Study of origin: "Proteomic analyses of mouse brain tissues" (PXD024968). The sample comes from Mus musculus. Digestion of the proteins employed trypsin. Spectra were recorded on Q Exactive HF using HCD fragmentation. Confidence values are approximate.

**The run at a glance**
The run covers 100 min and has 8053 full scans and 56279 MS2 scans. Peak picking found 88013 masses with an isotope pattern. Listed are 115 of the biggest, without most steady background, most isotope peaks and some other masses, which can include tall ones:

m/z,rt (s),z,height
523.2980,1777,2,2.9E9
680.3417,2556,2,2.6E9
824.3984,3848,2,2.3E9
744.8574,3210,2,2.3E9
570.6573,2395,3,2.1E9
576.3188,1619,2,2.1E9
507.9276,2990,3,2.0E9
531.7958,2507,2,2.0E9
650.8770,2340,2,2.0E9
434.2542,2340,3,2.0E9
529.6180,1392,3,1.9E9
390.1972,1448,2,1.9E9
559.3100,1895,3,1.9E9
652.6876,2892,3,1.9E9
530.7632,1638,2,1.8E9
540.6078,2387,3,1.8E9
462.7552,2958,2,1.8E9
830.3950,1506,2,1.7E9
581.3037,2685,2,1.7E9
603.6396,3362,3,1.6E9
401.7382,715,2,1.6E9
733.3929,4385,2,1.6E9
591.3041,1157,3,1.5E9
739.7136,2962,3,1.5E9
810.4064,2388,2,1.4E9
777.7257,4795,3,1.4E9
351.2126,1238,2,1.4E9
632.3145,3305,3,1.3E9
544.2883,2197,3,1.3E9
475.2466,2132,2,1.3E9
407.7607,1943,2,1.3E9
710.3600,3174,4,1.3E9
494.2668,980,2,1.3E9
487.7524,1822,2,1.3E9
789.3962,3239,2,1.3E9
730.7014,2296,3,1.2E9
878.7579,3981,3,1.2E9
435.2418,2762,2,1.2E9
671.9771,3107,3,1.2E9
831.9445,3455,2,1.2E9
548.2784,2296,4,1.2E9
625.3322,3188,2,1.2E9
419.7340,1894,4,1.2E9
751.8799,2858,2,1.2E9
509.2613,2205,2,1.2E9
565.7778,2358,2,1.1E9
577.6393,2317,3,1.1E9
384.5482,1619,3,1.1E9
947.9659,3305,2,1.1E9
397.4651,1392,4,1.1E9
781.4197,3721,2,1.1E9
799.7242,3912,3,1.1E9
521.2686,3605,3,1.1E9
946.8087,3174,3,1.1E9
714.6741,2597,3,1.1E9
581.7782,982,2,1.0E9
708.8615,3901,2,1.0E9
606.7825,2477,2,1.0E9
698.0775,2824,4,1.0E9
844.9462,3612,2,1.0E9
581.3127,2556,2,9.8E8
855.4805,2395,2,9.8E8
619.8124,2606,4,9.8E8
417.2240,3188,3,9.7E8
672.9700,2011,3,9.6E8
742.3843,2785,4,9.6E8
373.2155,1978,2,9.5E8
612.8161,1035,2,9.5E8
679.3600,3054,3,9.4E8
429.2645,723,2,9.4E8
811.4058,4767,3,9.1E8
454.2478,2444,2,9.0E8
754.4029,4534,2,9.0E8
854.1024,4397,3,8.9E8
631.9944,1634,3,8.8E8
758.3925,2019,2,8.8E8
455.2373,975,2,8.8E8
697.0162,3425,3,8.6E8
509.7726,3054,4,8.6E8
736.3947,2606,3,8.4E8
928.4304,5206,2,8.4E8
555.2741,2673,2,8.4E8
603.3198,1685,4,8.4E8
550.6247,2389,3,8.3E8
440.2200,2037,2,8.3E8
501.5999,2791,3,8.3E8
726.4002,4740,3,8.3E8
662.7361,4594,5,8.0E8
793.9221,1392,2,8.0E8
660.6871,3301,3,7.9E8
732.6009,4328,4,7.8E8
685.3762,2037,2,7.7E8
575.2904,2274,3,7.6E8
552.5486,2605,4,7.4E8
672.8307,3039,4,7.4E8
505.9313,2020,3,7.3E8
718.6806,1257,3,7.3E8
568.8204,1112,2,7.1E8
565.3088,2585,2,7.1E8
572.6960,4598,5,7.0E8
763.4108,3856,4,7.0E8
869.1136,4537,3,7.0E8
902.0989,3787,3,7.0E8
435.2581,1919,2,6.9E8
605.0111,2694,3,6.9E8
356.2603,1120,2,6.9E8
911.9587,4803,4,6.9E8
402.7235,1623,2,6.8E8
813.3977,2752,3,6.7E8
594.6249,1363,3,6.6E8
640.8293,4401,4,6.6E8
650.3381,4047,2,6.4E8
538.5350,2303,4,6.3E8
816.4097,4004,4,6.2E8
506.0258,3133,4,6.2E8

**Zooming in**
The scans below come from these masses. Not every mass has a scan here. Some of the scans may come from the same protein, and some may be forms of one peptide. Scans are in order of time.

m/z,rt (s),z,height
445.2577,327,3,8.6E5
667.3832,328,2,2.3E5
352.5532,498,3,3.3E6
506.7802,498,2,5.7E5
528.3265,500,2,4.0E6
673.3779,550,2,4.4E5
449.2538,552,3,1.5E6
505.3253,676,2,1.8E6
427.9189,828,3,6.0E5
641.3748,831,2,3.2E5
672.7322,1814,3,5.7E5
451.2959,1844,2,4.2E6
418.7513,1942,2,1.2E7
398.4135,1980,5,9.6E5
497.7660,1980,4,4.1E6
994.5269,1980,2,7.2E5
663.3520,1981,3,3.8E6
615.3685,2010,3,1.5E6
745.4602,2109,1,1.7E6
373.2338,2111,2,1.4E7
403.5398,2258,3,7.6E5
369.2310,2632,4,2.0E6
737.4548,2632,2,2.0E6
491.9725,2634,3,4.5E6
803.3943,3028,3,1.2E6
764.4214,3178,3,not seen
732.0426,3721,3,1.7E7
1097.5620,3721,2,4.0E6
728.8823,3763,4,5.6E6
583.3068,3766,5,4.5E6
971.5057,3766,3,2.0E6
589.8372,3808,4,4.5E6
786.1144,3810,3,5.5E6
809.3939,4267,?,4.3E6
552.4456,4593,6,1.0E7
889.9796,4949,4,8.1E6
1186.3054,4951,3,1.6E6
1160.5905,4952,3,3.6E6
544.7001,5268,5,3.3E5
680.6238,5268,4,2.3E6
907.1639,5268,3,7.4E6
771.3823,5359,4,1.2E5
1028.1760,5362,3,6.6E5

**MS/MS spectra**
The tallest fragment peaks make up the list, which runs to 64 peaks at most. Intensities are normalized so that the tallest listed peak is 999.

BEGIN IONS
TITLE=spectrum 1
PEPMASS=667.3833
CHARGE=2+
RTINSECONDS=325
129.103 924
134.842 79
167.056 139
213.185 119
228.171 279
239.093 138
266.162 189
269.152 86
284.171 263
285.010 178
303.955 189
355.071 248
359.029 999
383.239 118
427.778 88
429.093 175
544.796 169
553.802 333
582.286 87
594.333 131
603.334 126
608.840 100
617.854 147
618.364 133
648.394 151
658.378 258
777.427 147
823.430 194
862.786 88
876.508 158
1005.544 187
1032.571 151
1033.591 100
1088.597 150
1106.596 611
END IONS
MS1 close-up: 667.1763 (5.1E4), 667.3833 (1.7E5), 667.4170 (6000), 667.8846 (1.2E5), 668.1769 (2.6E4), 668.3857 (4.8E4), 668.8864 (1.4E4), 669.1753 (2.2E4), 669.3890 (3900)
Matched peaks:
- 284.17: y2+ +HK
- 383.24: y3+ +V
- 648.39: y5+ +HK
- 777.43: y6+ +E
- 876.51: y7+ +V
- 1005.54: y8+ +E
- 1106.60: y9+ +T
- 553.80: y9++
- 617.85: y10++ +K
- 228.17: b2+ +VK
- 823.43: b7+
- 594.33: b10++ +KVH
- 129.10: y1-H2O+
- 266.16: y2-H2O+
- 1088.60: y9-H2O+
- 544.80: y9-H2O++
- 608.84: y10-H2O++
- 1032.57: b9-H2O+
- 658.38: p-H2O++
Candidates, best first:
  VKTEVEHKVHK, probability 0.99
Source protein: Titin (Ttn, A2ASS6)

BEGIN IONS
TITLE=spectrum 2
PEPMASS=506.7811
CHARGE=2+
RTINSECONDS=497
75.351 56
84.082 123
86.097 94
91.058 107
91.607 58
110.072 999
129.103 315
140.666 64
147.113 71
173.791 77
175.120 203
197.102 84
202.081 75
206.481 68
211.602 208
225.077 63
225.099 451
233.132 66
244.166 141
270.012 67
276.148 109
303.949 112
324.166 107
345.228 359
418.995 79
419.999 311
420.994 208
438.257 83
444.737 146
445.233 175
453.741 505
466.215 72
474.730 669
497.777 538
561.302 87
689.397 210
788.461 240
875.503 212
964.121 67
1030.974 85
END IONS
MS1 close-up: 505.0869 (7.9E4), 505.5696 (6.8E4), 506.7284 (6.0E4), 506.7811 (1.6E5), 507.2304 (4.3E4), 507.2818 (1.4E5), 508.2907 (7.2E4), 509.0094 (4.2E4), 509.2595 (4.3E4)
Matched peaks:
- 175.12: y1+ +R
- 345.23: y3+ +GL
- 561.30: y5+ +TD
- 689.40: y6+ +K
- 788.46: y7+ +V
- 875.50: y8+ +S
- 438.26: y8++
- 225.10: b2+ +HS
- 324.17: b3+ +V
- 197.10: a2+
- 497.78: p-H2O++
- 84.08: immonium K-NH3
- 86.10: immonium L/I
- 110.07: immonium H
Candidates, best first:
  HSVKTDGLR, probability 0.99
Source protein: Titin (Ttn, A2ASS6)

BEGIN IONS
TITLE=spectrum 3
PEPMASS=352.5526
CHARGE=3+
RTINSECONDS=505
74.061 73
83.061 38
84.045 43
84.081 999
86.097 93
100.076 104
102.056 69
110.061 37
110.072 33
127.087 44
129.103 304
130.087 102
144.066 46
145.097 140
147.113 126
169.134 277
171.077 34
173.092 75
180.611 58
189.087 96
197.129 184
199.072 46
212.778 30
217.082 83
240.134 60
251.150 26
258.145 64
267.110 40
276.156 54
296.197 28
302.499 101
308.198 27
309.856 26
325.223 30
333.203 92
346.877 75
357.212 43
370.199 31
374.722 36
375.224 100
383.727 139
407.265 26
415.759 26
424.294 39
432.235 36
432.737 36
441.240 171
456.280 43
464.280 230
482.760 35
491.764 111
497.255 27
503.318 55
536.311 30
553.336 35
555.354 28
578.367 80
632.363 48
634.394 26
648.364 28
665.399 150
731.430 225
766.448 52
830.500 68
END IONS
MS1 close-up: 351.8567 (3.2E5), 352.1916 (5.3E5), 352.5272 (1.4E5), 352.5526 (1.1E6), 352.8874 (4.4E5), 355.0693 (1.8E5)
Matched peaks:
- 147.11: y1+ +K
- 74.06: y1++
- 276.16: y2+ +E
- 375.22: y3+ +V
- 503.32: y4+ +K
- 632.36: y5+ +E
- 731.43: y6+ +V
- 830.50: y7+ +V
- 415.76: y7++
- 464.28: y8++ +P
- 309.86: y8+++
- 325.22: b3+ +KPV
- 424.29: b4+ +V
- 553.34: b5+ +E
- 129.10: y1-H2O+
- 130.09: y1-NH3+
- 258.15: y2-H2O+
- 357.21: y3-H2O+
- 308.20: b3-NH3+
- 407.27: b4-NH3+
- 536.31: b5-NH3+
- 346.88: p-NH3+++
- 296.20: int PVV
- 456.28: int VVEK
- 84.05: immonium E-H2O
- 84.08: immonium K-NH3
- 102.06: immonium E
Candidates, best first:
  KPVVEKVEK, probability 0.99
Source protein: Titin (Ttn, A2ASS6)

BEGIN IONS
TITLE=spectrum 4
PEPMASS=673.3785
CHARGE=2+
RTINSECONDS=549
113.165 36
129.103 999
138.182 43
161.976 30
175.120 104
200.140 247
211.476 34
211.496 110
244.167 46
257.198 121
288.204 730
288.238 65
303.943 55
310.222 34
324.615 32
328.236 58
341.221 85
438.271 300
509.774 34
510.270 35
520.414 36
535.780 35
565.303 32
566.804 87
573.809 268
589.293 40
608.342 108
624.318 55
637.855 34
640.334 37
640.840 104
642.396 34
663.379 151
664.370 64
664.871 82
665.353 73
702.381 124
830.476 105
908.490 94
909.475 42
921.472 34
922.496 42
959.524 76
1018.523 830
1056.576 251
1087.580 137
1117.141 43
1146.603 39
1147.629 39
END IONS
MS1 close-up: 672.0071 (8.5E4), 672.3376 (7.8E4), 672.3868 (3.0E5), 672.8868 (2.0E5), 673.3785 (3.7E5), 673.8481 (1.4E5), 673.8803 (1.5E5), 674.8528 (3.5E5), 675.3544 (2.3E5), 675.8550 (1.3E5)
Matched peaks:
- 244.17: y2+ +PK
- 341.22: y3+ +P
- 438.27: y4+ +P
- 663.38: y6+ +PQ
- 921.47: y8+ +EE
- 1018.52: y9+ +P
- 1146.60: y10+ +K
- 573.81: y10++
- 637.86: y11++ +K
- 200.14: b2+ +AK
- 328.24: b3+ +K
- 908.49: b8+
- 129.10: y1-H2O+
- 565.30: y10-NH3++
- 310.22: b3-H2O+
- 665.35: b6-H2O+
- 664.37: p-H2O++
- 664.87: p-NH3++
Candidates, best first:
  AKKPEEPQPPPK, probability 0.99
Source protein: Titin (Ttn, A2ASS6)

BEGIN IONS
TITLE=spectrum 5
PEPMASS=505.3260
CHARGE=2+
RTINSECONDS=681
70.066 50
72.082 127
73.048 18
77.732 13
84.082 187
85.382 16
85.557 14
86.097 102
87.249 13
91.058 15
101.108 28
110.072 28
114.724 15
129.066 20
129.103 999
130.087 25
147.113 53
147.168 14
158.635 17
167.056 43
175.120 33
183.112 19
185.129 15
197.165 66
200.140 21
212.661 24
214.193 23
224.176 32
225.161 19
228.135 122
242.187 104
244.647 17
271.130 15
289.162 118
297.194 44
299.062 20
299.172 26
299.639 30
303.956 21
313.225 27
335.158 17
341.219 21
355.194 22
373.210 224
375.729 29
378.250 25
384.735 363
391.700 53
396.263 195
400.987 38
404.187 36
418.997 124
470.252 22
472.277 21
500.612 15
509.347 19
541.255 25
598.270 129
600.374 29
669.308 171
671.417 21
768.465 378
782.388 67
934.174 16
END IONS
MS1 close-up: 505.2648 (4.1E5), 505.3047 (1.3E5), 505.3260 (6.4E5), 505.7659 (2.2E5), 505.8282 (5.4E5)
Matched peaks:
- 147.11: y1+ +K
- 373.21: y3+ +PE
- 472.28: y4+ +V
- 600.37: y5+ +K
- 671.42: y6+ +A
- 768.47: y7+ +P
- 384.74: y7++
- 242.19: b2+ +KI
- 129.10: y1-H2O+
- 130.09: y1-NH3+
- 375.73: y7-H2O++
- 224.18: b2-H2O+
- 225.16: b2-NH3+
- 101.11: a1+
- 214.19: a2+
- 297.19: int PAK
- 396.26: int PAKV
- 70.07: immonium P
- 72.08: immonium V
- 84.08: immonium K-NH3
- 86.10: immonium L/I
Candidates, best first:
  KIPAKVPEK, probability 0.99
Source protein: Titin (Ttn, A2ASS6)

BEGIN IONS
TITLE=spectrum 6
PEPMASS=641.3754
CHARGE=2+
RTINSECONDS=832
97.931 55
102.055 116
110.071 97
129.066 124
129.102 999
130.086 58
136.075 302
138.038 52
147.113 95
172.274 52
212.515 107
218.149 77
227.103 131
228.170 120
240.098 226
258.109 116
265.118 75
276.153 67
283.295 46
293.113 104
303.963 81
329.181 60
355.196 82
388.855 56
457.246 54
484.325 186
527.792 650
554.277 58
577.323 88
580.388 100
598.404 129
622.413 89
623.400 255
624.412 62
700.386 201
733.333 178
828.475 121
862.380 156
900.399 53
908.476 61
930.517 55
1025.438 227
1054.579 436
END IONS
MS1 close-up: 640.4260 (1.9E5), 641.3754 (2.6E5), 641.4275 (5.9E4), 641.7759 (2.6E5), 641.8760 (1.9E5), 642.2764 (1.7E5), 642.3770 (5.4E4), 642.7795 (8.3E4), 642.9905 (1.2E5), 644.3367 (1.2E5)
Matched peaks:
- 147.11: y1+ +K
- 276.15: y2+ +E
- 700.39: y6+
- 828.48: y7+ +K
- 1054.58: y9+ +PE
- 527.79: y9++
- 577.32: y10++ +V
- 228.17: b2+ +KV
- 129.10: y1-H2O+
- 130.09: y1-NH3+
- 355.20: int PEK
- 554.28: int PEVVE
- 102.06: immonium E
Candidates, best first:
  KVPEKPEVVEK, probability 0.99
Source protein: Titin (Ttn, A2ASS6)

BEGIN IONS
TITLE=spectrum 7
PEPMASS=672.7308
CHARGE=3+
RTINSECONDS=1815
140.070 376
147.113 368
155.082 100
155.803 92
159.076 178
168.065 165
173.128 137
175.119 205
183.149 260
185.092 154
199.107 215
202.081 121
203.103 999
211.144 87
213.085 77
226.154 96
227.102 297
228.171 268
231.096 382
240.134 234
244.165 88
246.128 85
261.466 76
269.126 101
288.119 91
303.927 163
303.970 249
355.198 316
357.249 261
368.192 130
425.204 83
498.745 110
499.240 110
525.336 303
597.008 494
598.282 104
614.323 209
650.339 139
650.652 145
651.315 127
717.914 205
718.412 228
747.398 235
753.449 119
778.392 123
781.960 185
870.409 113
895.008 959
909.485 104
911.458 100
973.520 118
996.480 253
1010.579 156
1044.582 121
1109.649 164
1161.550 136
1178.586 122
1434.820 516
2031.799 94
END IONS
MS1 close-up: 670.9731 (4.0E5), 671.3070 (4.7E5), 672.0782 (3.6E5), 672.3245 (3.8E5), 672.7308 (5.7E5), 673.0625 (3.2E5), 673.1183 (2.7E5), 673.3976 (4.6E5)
Compared with scan 6, this peptide measures about 734.43 Da heavier. Shared peaks include that scan's b2+ and y1+. Shifted by that mass, divided by the ion's charge: scan 6's y2+ to 1010.58 (y9+ here), y6+ to 1434.82 (y13+ here), y9++ to 895.01 (y16++ here).
Matched peaks:
- 147.11: y1+ +K
- 357.25: y3+ +PL
- 525.34: y5+ +PA
- 753.45: y7+ +VE
- 1010.58: y9+ +EK
- 1109.65: y10+ +V
- 1434.82: y13+ +PEV
- 717.91: y13++
- 781.96: y14++ +K
- 895.01: y16++ +PE
- 597.01: y16+++
- 228.17: b2+ +KV
- 211.14: b2-NH3+
- 355.20: int PEK
- 718.41: y13++ M+1
Candidates, best first:
  KVPEKPEVVEKVEPAPLK, probability 0.98
Source protein: Titin (Ttn, A2ASS6)

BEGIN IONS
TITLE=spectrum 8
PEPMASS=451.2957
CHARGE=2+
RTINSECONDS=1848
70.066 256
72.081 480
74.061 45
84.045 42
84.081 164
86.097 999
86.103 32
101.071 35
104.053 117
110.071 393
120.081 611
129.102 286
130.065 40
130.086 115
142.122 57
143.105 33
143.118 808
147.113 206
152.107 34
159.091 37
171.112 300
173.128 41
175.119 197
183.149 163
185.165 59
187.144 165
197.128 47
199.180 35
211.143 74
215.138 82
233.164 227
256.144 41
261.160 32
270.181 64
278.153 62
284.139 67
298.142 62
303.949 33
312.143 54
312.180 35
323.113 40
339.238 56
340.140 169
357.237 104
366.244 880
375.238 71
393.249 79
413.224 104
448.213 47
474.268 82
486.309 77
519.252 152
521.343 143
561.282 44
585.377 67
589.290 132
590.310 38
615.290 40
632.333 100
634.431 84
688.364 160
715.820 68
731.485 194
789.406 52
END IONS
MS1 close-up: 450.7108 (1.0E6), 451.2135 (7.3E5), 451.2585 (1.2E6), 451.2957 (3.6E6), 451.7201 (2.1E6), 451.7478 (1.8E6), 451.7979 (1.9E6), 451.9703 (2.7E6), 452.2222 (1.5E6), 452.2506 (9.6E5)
Matched peaks:
- 147.11: y1+ +K
- 393.25: y3+ +FV
- 521.34: y4+ +K
- 634.43: y5+ +L
- 731.49: y6+ +P
- 366.24: y6++
- 171.11: b2+ +AV
- 129.10: y1-H2O+
- 130.09: y1-NH3+
- 375.24: y3-H2O+
- 143.12: a2+
- 183.15: int PL-CO
- 197.13: int VP
- 211.14: int PL
- 339.24: int PLK
- 486.31: int PLKF
- 585.38: int PLKFV
- 70.07: immonium P
- 72.08: immonium V
- 84.08: immonium K-NH3
- 86.10: immonium L/I
- 120.08: immonium F
Candidates, best first:
  AVPLKFVK, probability 0.99
Source protein: Titin (Ttn, A2ASS6)

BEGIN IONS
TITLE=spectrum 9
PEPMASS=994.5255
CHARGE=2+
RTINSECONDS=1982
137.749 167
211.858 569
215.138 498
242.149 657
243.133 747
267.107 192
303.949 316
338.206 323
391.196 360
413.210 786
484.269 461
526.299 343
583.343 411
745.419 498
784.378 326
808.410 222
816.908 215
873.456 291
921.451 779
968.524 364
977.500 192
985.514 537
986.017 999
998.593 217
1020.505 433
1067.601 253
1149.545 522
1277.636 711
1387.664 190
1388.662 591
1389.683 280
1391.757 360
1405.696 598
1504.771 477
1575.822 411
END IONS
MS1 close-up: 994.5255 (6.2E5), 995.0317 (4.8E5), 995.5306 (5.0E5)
Matched peaks:
- 413.21: y3+ +HEK
- 526.30: y4+ +L
- 784.38: y6+ +EE
- 921.45: y7+ +H
- 1020.51: y8+ +V
- 1149.55: y9+ +E
- 1277.64: y10+ +K
- 1405.70: y11+ +Q
- 1504.77: y12+ +V
- 816.91: y13++ +Q
- 873.46: y14++ +I
- 243.13: b2+ +EI
- 484.27: b4+ +IQ
- 583.34: b5+ +V
- 968.52: b8+ +QKE
- 1067.60: b9+ +V
- 1575.82: b13+
- 1387.66: y11-H2O+
- 1388.66: y11-NH3+
- 808.41: y13-NH3++
- 338.21: b3-H2O+
- 215.14: a2+
- 985.51: p-H2O++
- 986.02: p-NH3++
- 242.15: int IQ
- 267.11: int HE
Candidates, best first:
  EIIQVQKEVHEELHEK, probability 0.99
Source protein: Titin (Ttn, A2ASS6)

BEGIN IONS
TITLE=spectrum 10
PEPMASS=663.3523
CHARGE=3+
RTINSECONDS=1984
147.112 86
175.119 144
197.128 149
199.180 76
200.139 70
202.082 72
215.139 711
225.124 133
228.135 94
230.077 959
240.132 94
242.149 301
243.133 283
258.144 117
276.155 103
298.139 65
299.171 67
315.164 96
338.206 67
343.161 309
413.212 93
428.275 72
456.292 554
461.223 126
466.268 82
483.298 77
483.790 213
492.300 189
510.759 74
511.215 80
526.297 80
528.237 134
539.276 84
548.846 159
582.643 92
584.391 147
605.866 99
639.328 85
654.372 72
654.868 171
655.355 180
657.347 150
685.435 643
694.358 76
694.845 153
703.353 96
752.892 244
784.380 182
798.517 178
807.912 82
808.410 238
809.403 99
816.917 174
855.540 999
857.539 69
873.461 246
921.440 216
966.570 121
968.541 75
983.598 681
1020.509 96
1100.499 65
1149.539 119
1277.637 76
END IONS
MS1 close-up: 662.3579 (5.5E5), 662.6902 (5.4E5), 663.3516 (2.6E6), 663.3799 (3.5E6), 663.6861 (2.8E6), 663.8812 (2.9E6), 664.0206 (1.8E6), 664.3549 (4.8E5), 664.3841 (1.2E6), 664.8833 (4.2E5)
Same neutral mass as scan 9, at another charge and at about the same time. Recurring here: scan 9's y4+, y6+, y7+, y8+, y9+, y10+, y13++ and y14++.
Matched peaks:
- 147.11: y1+ +K
- 276.16: y2+ +E
- 413.21: y3+ +H
- 526.30: y4+ +L
- 784.38: y6+ +EE
- 921.44: y7+ +H
- 461.22: y7++
- 1020.51: y8+ +V
- 510.76: y8++
- 1149.54: y9+ +E
- 1277.64: y10+ +K
- 639.33: y10++
- 703.35: y11++ +Q
- 752.89: y12++ +V
- 816.92: y13++ +Q
- 873.46: y14++ +I
- 582.64: y14+++
- 243.13: b2+ +EI
- 968.54: b8+
- 258.14: y2-H2O+
- 694.36: y11-H2O++
- 694.85: y11-NH3++
- 807.91: y13-H2O++
- 808.41: y13-NH3++
- 225.12: b2-H2O+
- 338.21: b3-H2O+
- 466.27: b4-H2O+
- 215.14: a2+
- 657.35: p-H2O+++
Candidates, best first:
  EIIQVQKEVHEELHEK, probability 0.99
Source protein: Titin (Ttn, A2ASS6)

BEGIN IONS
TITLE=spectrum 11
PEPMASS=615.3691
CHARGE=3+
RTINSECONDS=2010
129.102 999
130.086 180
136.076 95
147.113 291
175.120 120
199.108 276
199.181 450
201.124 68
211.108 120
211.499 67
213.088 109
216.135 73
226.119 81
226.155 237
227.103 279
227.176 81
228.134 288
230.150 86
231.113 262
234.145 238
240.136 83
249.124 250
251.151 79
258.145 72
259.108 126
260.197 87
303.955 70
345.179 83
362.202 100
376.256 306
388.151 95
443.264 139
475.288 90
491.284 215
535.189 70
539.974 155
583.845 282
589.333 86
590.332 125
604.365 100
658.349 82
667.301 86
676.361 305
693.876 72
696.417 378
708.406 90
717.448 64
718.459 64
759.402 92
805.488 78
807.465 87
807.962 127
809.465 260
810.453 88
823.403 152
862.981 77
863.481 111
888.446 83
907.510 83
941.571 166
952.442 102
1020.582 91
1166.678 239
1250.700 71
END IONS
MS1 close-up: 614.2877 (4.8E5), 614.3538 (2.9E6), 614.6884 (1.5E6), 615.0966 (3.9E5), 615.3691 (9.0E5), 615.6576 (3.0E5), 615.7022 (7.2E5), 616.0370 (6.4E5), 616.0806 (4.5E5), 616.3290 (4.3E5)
Matched peaks:
- 147.11: y1+ +K
- 260.20: y2+ +L
- 941.57: y8+
- 1166.68: y10+ +PQ
- 583.85: y10++
- 696.42: y12++ +PK
- 809.47: y14++ +PE
- 227.18: b2+ +LL
- 129.10: y1-H2O+
- 130.09: y1-NH3+
- 443.26: b8-H2O++
- 199.18: a2+
Candidates, best first:
  LLPEPKPQPKEEVVLK, probability 0.90
Source protein: Titin (Ttn, A2ASS6)

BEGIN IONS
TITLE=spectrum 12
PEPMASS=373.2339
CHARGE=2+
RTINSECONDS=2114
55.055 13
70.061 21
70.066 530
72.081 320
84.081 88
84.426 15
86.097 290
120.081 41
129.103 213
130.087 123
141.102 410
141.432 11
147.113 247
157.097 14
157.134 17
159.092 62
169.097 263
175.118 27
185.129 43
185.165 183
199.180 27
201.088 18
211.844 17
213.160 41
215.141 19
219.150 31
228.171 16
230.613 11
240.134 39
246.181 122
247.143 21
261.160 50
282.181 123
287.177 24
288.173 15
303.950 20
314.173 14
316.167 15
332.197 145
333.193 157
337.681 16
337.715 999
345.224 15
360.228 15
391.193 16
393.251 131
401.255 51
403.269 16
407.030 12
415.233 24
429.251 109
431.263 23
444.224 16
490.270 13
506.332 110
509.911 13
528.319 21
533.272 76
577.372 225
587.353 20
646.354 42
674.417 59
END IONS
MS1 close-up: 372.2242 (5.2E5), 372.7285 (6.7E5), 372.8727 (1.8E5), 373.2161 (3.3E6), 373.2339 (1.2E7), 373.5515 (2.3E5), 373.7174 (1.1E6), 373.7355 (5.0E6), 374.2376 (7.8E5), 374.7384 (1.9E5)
Matched peaks:
- 147.11: y1+ +K
- 246.18: y2+ +V
- 393.25: y3+ +F
- 506.33: y4+ +I
- 577.37: y5+ +A
- 674.42: y6+ +P
- 337.72: y6++
- 169.10: b2+ +AP
- 240.13: b3+ +A
- 129.10: y1-H2O+
- 130.09: y1-NH3+
- 228.17: y2-H2O+
- 141.10: a2+
- 157.13: int AI-CO
- 185.13: int AI
- 219.15: int FV-CO
- 247.14: int FV
- 261.16: int IF
- 282.18: int PAI
- 332.20: int AIF
- 360.23: int IFV
- 429.25: int PAIF
- 431.26: int AIFV
- 528.32: int PAIFV
- 70.07: immonium P
- 72.08: immonium V
- 84.08: immonium K-NH3
- 86.10: immonium L/I
- 120.08: immonium F
Candidates, best first:
  APAIFVK, probability 0.99
Source protein: Titin (Ttn, A2ASS6)

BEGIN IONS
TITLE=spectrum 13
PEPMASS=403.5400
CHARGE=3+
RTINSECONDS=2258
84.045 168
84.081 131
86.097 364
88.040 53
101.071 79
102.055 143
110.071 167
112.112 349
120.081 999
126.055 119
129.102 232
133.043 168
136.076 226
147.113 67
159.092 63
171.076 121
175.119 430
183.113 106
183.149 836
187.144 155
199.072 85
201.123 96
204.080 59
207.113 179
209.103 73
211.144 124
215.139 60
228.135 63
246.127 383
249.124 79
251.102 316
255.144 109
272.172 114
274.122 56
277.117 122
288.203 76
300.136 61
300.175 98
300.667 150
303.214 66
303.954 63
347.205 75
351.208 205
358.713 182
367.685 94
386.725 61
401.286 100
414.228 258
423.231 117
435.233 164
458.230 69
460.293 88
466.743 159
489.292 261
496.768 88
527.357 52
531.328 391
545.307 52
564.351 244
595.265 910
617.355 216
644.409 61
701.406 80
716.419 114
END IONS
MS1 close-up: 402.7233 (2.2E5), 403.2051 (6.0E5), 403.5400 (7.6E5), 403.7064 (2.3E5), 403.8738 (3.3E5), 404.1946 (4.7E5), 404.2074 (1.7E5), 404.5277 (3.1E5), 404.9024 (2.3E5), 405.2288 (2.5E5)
Matched peaks:
- 175.12: y1+ +R
- 303.21: y2+ +K
- 489.29: y3+ +W
- 617.36: y4+ +Q
- 716.42: y5+ +V
- 358.71: y5++
- 423.23: y6++ +E
- 496.77: y7++ +F
- 300.67: y4-NH3++
- 414.23: y6-H2O++
- 199.07: b2-H2O+
- 102.06: a1+
- 84.05: immonium E-H2O
- 84.08: immonium K-NH3
- 101.07: immonium Q
- 120.08: immonium F
- 159.09: immonium W
Candidates, best first:
  ESFEVQWKR, probability 0.99
Source protein: Titin (Ttn, A2ASS6)

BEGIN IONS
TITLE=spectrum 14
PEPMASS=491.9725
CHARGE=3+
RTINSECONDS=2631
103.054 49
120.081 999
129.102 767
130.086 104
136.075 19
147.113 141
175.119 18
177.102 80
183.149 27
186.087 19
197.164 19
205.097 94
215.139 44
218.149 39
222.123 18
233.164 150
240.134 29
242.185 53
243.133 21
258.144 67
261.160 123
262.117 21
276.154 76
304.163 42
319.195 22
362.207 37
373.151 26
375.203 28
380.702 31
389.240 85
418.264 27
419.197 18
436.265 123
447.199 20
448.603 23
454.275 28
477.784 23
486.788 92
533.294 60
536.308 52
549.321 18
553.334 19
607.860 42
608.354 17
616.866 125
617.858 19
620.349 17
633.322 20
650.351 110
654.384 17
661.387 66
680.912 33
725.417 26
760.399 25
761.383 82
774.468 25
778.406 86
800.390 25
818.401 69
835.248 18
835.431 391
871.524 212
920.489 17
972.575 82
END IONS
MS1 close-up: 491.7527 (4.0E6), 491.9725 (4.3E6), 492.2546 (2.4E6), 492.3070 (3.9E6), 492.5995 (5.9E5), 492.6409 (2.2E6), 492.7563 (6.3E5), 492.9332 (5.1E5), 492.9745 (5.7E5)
Matched peaks:
- 147.11: y1+ +K
- 218.15: y2+ +A
- 319.20: y3+ +T
- 418.26: y4+ +V
- 533.29: y5+ +D
- 661.39: y6+ +K
- 774.47: y7+ +L
- 871.52: y8+ +P
- 436.27: y8++
- 972.58: y9+ +T
- 486.79: y9++
- 616.87: y11++ +FL
- 680.91: y12++ +K
- 454.28: y12+++
- 242.19: b2+ +LK
- 129.10: y1-H2O+
- 130.09: y1-NH3+
- 258.14: y5-H2O++
- 477.78: y9-H2O++
- 607.86: y11-H2O++
- 608.35: y11-NH3++
- 215.14: int LT
- 233.16: int FL-CO
- 261.16: int FL
- 362.21: int FLT
- 553.33: int PLKDV
- 654.38: int PLKDVT
- 120.08: immonium F
Candidates, best first:
  LKFLTPLKDVTAK, probability 0.99
Source protein: Titin (Ttn, A2ASS6)
Likely co-fragmented peptide: FGQNFLEK, charge 2, m/z 491.75; its peaks: b2+ 205.10, y2+ 276.15, y3+ 389.24, b4+ 447.20, y4+ 536.31, y5+ 650.35, y6+ 778.41, y7+ 835.43

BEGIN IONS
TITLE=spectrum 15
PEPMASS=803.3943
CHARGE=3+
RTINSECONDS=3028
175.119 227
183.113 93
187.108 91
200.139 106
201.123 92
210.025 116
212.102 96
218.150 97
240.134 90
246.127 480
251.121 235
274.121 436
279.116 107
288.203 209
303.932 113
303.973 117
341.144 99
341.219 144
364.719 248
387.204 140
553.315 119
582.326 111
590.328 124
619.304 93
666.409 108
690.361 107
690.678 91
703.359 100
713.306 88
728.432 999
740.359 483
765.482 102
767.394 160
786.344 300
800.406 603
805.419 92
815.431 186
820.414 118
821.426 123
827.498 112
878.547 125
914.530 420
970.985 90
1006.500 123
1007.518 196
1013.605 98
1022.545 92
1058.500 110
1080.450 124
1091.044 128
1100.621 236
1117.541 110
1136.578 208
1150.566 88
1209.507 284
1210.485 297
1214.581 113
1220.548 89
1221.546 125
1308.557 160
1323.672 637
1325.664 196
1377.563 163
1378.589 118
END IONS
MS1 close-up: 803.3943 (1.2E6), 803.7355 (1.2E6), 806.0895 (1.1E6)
Matched peaks:
- 728.43: y6+
- 364.72: y6++
- 827.50: y7+ +V
- 914.53: y8+ +S
- 1013.61: y9+ +V
- 1100.62: y10+ +S
- 279.12: b2+ +MF
- 1080.45: b9+
- 1308.56: b11+ +EV
- 1377.56: b12-H2O+
- 1058.50: b19-H2O++
- 251.12: a2+
- 582.33: int PEVQK
Candidates, best first:
  MFFASHTEEEVSVSVPEVQKK, probability 0.90
Source protein: Titin (Ttn, A2ASS6)

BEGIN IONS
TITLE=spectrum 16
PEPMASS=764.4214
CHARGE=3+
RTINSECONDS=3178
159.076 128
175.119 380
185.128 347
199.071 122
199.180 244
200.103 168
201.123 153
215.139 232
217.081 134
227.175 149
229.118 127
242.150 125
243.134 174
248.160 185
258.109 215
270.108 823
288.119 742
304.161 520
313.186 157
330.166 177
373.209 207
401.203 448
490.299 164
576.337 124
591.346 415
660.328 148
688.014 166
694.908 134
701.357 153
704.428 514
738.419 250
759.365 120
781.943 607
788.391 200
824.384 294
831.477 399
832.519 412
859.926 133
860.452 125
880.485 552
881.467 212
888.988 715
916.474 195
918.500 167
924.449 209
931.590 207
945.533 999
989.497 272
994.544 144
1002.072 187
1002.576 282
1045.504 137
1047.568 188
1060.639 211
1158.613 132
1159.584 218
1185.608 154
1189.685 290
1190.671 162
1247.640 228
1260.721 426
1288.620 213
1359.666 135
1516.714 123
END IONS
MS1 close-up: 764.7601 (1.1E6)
Matched peaks:
- 175.12: y1+ +R
- 490.30: y4+ +TIT
- 591.35: y5+ +T
- 704.43: y6+ +I
- 832.52: y7+ +K
- 931.59: y8+ +V
- 1060.64: y9+ +E
- 1189.69: y10+ +E
- 1260.72: y11+ +A
- 694.91: y12++ +K
- 738.42: y13++ +S
- 781.94: y14++ +S
- 831.48: y15++ +V
- 888.99: y16++ +D
- 945.53: y17++ +I
- 1002.07: y18++ +I
- 159.08: b2+ +AS
- 288.12: b3+ +E
- 401.20: b4+ +I
- 1359.67: b13+
- 880.49: y16-NH3++
- 270.11: b3-H2O+
- 373.21: a4+
- 199.07: int SE-H2O
- 199.18: int II-CO
- 201.12: int ID-CO
- 215.14: int IT
- 217.08: int SE
- 227.18: int II
- 229.12: int ID
- 243.13: int EI
- 330.17: int SEI
- 1002.58: y18++ M+1
Candidates, best first:
  ASEIIDVSSKAEEVKITTITR at M+1, probability 0.99
Source protein: Titin (Ttn, A2ASS6)

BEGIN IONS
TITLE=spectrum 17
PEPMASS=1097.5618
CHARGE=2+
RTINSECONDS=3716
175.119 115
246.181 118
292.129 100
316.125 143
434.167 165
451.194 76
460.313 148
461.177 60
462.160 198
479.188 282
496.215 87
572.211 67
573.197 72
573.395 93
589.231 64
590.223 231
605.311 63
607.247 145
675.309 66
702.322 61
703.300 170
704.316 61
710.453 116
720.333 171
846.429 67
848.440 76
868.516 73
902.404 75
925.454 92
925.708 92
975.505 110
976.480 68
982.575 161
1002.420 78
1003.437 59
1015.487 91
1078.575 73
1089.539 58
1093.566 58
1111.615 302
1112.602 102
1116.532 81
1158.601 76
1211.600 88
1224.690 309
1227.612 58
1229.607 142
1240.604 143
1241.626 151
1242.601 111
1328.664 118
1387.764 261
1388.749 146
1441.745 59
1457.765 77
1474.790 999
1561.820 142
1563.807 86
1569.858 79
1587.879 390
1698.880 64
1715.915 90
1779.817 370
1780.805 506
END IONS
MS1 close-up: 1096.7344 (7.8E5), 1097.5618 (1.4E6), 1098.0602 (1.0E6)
Matched peaks:
- 246.18: y2+ +VK
- 460.31: y4+ +TI
- 573.40: y5+ +L
- 710.45: y6+ +H
- 868.52: y8+ +SA
- 982.58: y9+ +N
- 1111.62: y10+ +E
- 1224.69: y11+ +L
- 1387.76: y12+ +Y
- 1474.79: y13+ +S
- 1587.88: y14+ +I
- 1715.92: y15+ +Q
- 316.13: b4+
- 479.19: b5+ +Y
- 607.25: b6+ +Q
- 720.33: b7+ +I
- 1457.77: y13-NH3+
- 1569.86: y14-H2O+
- 1698.88: y15-NH3+
- 461.18: b5-H2O+
- 462.16: b5-NH3+
- 589.23: b6-H2O+
- 590.22: b6-NH3+
- 702.32: b7-H2O+
- 703.30: b7-NH3+
- 1015.49: b19-H2O++
- 451.19: a5+
- 292.13: int YQ
Candidates, best first:
  SGGNYQISYLENSAHLTIVK, probability 0.99
Source protein: Titin (Ttn, A2ASS6)

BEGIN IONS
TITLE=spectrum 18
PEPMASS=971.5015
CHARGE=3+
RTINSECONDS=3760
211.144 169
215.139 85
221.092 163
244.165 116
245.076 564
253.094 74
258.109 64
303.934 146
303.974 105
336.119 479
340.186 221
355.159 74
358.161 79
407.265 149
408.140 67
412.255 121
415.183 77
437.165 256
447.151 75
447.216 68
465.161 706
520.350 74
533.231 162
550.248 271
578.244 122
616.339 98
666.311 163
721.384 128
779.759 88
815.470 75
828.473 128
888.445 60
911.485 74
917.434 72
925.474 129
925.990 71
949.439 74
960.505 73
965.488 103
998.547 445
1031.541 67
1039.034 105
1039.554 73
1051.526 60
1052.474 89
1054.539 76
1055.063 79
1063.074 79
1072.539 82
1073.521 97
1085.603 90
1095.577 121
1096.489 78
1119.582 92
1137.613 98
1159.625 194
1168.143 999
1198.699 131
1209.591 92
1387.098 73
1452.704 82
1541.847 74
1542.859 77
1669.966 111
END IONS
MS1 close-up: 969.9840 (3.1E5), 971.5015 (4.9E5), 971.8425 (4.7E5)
Matched peaks:
- 407.27: y3+ +FLK
- 520.35: y4+ +L
- 828.47: y7+ +GNH
- 1085.60: y9+ +KE
- 1198.70: y10+ +L
- 1541.85: y13+ +TEI
- 1669.97: y14+ +K
- 998.55: y17++ +PND
- 1063.07: y18++ +E
- 1168.14: y20++ +PL
- 221.09: b2+ +GY
- 336.12: b3+ +D
- 465.16: b4+ +E
- 578.24: b5+ +I
- 917.43: b8+ +PLE
- 1054.54: y18-NH3++
- 1159.63: y20-NH3++
- 447.15: b4-H2O+
- 437.17: a4+
- 550.25: a5+
- 965.49: p-H2O+++
- 211.14: int IP
- 245.08: int DE
- 340.19: int EIP
- 358.16: int DEI
- 408.14: int YDE
- 666.31: int PLEPND
- 1542.86: y13+ M+1
Candidates, best first:
  GYDEIPLEPNDKTEILKEGNHLFLK, probability 0.99
Source protein: Titin (Ttn, A2ASS6)

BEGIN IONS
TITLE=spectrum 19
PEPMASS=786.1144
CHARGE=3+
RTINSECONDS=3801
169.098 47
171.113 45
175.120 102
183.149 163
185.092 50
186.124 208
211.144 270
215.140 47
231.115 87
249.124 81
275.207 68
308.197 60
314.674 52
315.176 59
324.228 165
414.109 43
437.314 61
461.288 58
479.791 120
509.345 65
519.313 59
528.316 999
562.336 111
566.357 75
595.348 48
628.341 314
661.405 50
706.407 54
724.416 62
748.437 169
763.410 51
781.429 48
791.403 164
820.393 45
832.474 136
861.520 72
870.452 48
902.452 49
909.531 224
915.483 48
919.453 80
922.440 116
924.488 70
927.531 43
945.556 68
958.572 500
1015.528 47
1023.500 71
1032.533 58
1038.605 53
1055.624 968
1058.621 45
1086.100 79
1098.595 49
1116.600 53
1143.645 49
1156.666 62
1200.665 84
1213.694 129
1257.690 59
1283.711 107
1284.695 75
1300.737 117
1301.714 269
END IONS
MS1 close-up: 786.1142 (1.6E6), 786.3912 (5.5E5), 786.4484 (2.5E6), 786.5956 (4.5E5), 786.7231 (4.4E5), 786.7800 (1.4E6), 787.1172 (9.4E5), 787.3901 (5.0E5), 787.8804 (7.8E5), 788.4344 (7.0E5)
Matched peaks:
- 275.21: y2+ +KK
- 461.29: y3+ +W
- 562.34: y4+ +T
- 661.41: y5+ +V
- 748.44: y6+ +S
- 861.52: y7+ +I
- 958.57: y8+ +P
- 479.79: y8++
- 1055.62: y9+ +P
- 528.32: y9++
- 1156.67: y10+ +T
- 1213.69: y11+ +G
- 1300.74: y12+ +S
- 924.49: y17++
- 1086.10: y20++ +PLI
- 186.12: b2+ +GK
- 509.35: b5+ +PLI
- 909.53: b9+
- 1143.65: b11+ +FS
- 1200.67: b12+ +G
- 1301.71: b13+ +T
- 519.31: y9-H2O++
- 915.48: y17-H2O++
- 169.10: b2-NH3+
- 1038.61: b10-H2O+
- 1283.71: b13-H2O+
- 1284.70: b13-NH3+
- 183.15: int PL-CO
- 211.14: int PL
- 231.12: int TF-H2O
- 249.12: int TF
- 308.20: int PPI
- 324.23: int PLI
- 437.31: int PLIL
- 566.36: int PLILE
- 595.35: int PPISVT
Candidates, best first:
  GKPLILEGTFSGTPPISVTWKK, probability 0.99
Source protein: Titin (Ttn, A2ASS6)

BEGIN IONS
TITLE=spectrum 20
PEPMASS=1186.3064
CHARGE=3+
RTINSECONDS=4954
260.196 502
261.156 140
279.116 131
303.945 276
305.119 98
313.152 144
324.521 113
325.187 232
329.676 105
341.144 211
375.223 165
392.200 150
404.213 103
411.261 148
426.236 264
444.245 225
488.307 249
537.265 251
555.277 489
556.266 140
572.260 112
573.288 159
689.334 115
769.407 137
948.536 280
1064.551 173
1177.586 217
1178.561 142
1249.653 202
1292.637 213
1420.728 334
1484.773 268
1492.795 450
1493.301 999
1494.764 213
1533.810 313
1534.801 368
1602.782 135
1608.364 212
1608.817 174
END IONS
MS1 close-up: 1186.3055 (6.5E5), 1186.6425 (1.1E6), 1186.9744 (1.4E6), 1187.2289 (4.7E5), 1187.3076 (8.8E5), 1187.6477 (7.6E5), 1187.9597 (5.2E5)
Matched peaks:
- 260.20: y2+ +IK
- 375.22: y3+ +D
- 488.31: y4+ +I
- 948.54: y8+
- 1292.64: y11+ +DND
- 1420.73: y12+ +K
- 1533.81: y13+ +L
- 1492.80: y26++
- 444.25: b4+
- 573.29: b5+ +E
- 769.41: b7+ +PV
- 325.19: b3-H2O+
- 426.24: b4-H2O+
- 555.28: b5-H2O+
- 556.27: b5-NH3+
- 411.26: int PVTL
- 1493.30: y26++ M+1
- 1534.80: y13+ M+1
Candidates, best first:
  LTQTEPVTLIKDIENQTVLKDNDAIFEIDIK, probability 0.90
Source protein: Titin (Ttn, A2ASS6)

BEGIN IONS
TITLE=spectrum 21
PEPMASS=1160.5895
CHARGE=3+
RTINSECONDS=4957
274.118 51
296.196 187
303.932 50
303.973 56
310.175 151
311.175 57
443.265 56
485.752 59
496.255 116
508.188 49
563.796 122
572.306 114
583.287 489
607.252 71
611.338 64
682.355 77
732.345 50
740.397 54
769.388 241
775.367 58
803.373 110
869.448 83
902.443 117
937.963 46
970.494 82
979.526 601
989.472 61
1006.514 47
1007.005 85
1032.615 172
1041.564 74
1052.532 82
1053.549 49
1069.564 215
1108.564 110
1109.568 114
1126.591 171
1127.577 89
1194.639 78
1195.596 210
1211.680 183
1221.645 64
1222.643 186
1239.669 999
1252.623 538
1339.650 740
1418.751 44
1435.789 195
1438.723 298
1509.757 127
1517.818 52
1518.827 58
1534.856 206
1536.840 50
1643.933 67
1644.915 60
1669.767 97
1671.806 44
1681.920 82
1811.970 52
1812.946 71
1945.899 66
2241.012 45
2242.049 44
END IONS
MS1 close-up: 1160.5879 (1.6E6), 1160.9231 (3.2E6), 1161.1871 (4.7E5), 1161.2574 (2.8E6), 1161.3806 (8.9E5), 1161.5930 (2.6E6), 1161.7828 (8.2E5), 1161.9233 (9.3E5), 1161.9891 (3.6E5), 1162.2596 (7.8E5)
Matched peaks:
- 310.18: y2+ +YK
- 496.26: y3+ +W
- 583.29: y4+ +S
- 682.36: y5+ +V
- 769.39: y6+ +S
- 979.53: y8+ +PI
- 1108.56: y9+ +E
- 1195.60: y10+ +S
- 1252.62: y11+ +G
- 1339.65: y12+ +S
- 1438.72: y13+ +V
- 1509.76: y14+ +A
- 1945.90: y17+ +FEC(cam)
- 869.45: b7+
- 970.49: b8+ +T
- 485.75: b8++
- 1069.56: b9+ +V
- 1126.59: b10+ +G
- 563.80: b10++
- 1239.67: b11+ +L
- 1435.79: b13+ +PV
- 1534.86: b14+ +V
- 1681.92: b15+ +F
- 1052.53: b9-NH3+
- 1109.57: b10-NH3+
- 1222.64: b11-NH3+
- 611.34: b11-H2O++
- 1418.75: b13-NH3+
- 1517.82: b14-NH3+
- 1041.56: a9+
- 1211.68: a11+
- 274.12: int SW
- 296.20: int PVV
- 443.27: int PVVF
- 508.19: int FEC(cam)A
- 572.31: int PVVFE
- 1518.83: b14-NH3+ M+1
Candidates, best first:
  QLRDVQETVGLPVVFEC(cam)AVSGSEPISVSWYK, probability 0.99
Source protein: Titin (Ttn, A2ASS6)

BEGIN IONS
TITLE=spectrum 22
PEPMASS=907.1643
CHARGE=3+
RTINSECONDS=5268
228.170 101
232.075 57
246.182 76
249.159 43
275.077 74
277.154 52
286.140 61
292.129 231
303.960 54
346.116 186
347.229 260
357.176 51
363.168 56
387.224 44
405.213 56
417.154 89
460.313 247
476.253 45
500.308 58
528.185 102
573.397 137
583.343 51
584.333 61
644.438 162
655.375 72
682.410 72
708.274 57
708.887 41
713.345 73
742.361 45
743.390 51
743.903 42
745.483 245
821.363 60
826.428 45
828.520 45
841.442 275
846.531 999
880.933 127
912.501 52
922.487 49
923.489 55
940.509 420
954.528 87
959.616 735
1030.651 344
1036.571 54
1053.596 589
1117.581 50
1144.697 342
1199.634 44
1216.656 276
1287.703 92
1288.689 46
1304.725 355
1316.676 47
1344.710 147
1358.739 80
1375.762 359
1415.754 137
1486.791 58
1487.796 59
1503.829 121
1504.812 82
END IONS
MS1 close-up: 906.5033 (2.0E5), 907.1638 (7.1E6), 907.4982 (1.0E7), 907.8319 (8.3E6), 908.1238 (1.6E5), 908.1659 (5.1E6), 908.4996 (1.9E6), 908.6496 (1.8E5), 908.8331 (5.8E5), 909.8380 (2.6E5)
Matched peaks:
- 246.18: y2+ +VK
- 347.23: y3+ +T
- 460.31: y4+ +L
- 573.40: y5+ +I
- 644.44: y6+ +A
- 745.48: y7+ +T
- 846.53: y8+ +T
- 959.62: y9+ +I
- 1030.65: y10+ +A
- 1144.70: y11+ +N
- 1304.73: y12+ +C(cam)
- 1375.76: y13+ +A
- 1503.83: y14+ +Q
- 228.17: b2+ +VK
- 655.38: b6+
- 841.44: b8+ +GE
- 940.51: b9+ +V
- 1053.60: b10+ +L
- 1216.66: b11+ +Y
- 1344.71: b12+ +Q
- 1415.75: b13+ +A
- 880.93: b16++ +C(cam)NA
- 828.52: y8-H2O+
- 1287.70: y12-NH3+
- 1358.74: y13-NH3+
- 1486.79: y14-NH3+
- 743.90: y14-NH3++
- 923.49: b9-NH3+
- 1036.57: b10-NH3+
- 1199.63: b11-NH3+
- 232.08: int AC(cam)
- 249.16: int LY-CO
- 277.15: int LY
- 286.14: int GEV
- 292.13: int YQ
- 346.12: int AC(cam)N
- 357.18: int LDQ
- 363.17: int YQA
- 387.22: int AITT
- 405.21: int LYQ
- 417.15: int AC(cam)NA
- 476.25: int LYQA
- 1487.80: y14-NH3+ M+1
Candidates, best first:
  VKLDQAGEVLYQAC(cam)NAITTAILTVK, probability 0.99
Source protein: Titin (Ttn, A2ASS6)

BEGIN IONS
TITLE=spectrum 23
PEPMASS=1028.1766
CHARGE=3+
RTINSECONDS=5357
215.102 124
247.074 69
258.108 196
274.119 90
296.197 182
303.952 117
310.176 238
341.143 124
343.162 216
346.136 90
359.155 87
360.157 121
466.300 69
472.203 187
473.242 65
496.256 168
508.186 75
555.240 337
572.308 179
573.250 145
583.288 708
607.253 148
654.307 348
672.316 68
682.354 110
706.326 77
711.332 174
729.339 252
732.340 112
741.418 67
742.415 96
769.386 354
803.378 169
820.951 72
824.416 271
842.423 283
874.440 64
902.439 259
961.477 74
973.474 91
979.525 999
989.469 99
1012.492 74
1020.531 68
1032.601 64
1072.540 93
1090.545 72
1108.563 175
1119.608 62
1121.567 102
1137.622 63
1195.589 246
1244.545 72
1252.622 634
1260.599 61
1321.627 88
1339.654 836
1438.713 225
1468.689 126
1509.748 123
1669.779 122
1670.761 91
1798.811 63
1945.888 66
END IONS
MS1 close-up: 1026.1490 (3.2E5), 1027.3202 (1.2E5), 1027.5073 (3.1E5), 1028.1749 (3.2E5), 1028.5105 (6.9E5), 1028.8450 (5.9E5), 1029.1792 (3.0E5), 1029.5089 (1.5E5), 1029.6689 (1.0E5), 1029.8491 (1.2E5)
Against scan 21, the neutral mass is about 397.24 Da lighter. The peaks in common include scan 21's y8+, y9+, y10+, y11+, y12+, y13+, y14+ and y17+. Moved by the same mass: that scan's b7+ to 472.20 (b4+ here), b8+ to 573.25 (b5+ here), b9+ to 672.32 (b6+ here), b10+ to 729.34 (b7+ here), b11+ to 842.42 (b8+ here).
Matched peaks:
- 310.18: y2+ +YK
- 496.26: y3+ +W
- 583.29: y4+ +S
- 682.35: y5+ +V
- 769.39: y6+ +S
- 979.53: y8+ +PI
- 1108.56: y9+ +E
- 1195.59: y10+ +S
- 1252.62: y11+ +G
- 1339.65: y12+ +S
- 1438.71: y13+ +V
- 1509.75: y14+ +A
- 1669.78: y15+ +C(cam)
- 1798.81: y16+ +E
- 1945.89: y17+ +F
- 1072.54: y19++ +VV
- 215.10: b2+ +DV
- 343.16: b3+ +Q
- 472.20: b4+ +E
- 573.25: b5+ +T
- 672.32: b6+ +V
- 729.34: b7+ +G
- 842.42: b8+ +L
- 1137.62: b11+ +PVV
- 1090.55: y9-H2O+
- 1321.63: y12-H2O+
- 555.24: b5-H2O+
- 654.31: b6-H2O+
- 711.33: b7-H2O+
- 824.42: b8-H2O+
- 1020.53: b10-H2O+
- 1119.61: b11-H2O+
- 258.11: int QE
- 274.12: int SW
- 296.20: int PVV
- 341.14: int QET-H2O
- 359.16: int QET
- 508.19: int FEC(cam)A
- 572.31: int PVVFE
- 732.34: int PVVFEC(cam)
Candidates, best first:
  DVQETVGLPVVFEC(cam)AVSGSEPISVSWYK, probability 0.99
Source protein: Titin (Ttn, A2ASS6)

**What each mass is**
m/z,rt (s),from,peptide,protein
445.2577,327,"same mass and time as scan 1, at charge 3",VKTEVEHKVHK,Ttn
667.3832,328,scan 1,VKTEVEHKVHK,Ttn
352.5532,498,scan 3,KPVVEKVEK,Ttn
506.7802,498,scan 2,HSVKTDGLR,Ttn
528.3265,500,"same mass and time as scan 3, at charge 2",KPVVEKVEK,Ttn
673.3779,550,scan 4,AKKPEEPQPPPK,Ttn
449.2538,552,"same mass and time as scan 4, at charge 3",AKKPEEPQPPPK,Ttn
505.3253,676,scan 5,KIPAKVPEK,Ttn
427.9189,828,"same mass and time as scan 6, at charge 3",KVPEKPEVVEK,Ttn
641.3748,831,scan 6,KVPEKPEVVEK,Ttn
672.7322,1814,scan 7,KVPEKPEVVEKVEPAPLK,Ttn
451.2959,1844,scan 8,AVPLKFVK,Ttn
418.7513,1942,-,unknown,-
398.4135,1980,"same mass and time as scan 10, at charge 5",EIIQVQKEVHEELHEK,Ttn
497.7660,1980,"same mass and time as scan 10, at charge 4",EIIQVQKEVHEELHEK,Ttn
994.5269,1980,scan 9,EIIQVQKEVHEELHEK,Ttn
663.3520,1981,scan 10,EIIQVQKEVHEELHEK,Ttn
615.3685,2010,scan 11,LLPEPKPQPKEEVVLK,Ttn
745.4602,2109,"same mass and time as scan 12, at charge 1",APAIFVK,Ttn
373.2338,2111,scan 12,APAIFVK,Ttn
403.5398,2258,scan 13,ESFEVQWKR,Ttn
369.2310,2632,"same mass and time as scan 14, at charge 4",LKFLTPLKDVTAK,Ttn
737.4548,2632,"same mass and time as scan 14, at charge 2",LKFLTPLKDVTAK,Ttn
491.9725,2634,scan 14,LKFLTPLKDVTAK,Ttn
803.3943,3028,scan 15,MFFASHTEEEVSVSVPEVQKK,Ttn
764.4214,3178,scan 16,ASEIIDVSSKAEEVKITTITR at M+1,Ttn
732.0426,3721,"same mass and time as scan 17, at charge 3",SGGNYQISYLENSAHLTIVK,Ttn
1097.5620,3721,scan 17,SGGNYQISYLENSAHLTIVK,Ttn
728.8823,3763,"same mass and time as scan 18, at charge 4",GYDEIPLEPNDKTEILKEGNHLFLK,Ttn
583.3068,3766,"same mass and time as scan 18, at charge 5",GYDEIPLEPNDKTEILKEGNHLFLK,Ttn
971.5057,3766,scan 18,GYDEIPLEPNDKTEILKEGNHLFLK,Ttn
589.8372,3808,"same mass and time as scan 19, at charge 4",GKPLILEGTFSGTPPISVTWKK,Ttn
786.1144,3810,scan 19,GKPLILEGTFSGTPPISVTWKK,Ttn
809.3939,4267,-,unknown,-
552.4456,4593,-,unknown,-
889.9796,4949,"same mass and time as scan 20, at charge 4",LTQTEPVTLIKDIENQTVLKDNDAIFEIDIK,Ttn
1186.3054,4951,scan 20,LTQTEPVTLIKDIENQTVLKDNDAIFEIDIK,Ttn
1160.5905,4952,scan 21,QLRDVQETVGLPVVFEC(cam)AVSGSEPISVSWYK,Ttn
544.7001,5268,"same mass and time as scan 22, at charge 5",VKLDQAGEVLYQAC(cam)NAITTAILTVK,Ttn
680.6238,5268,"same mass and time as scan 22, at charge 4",VKLDQAGEVLYQAC(cam)NAITTAILTVK,Ttn
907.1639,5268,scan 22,VKLDQAGEVLYQAC(cam)NAITTAILTVK,Ttn
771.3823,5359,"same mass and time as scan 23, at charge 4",DVQETVGLPVVFEC(cam)AVSGSEPISVSWYK,Ttn
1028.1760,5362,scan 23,DVQETVGLPVVFEC(cam)AVSGSEPISVSWYK,Ttn

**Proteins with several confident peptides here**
- Scans 1, 2, 3, 4, 5, 6, 7, 8, 9, 10, 11, 12, 13, 14, 15, 16, 17, 18, 19, 20, 21, 22 and 23: 22 peptides of Titin (Ttn, A2ASS6). These scans cover residues 8754-8760, 8770-8791, 8950-8980, 9083-9102, 9538-9568, 9678-9688, 9912-9932, 10035-10059, 10069-10077, 10133-10153, 12698-12715, 12726-12741, 12763-12774, 12901-12908, 13130-13154, 13247-13271, 13496-13504, 13718-13730 and 14367-14375 of its 35213 residues.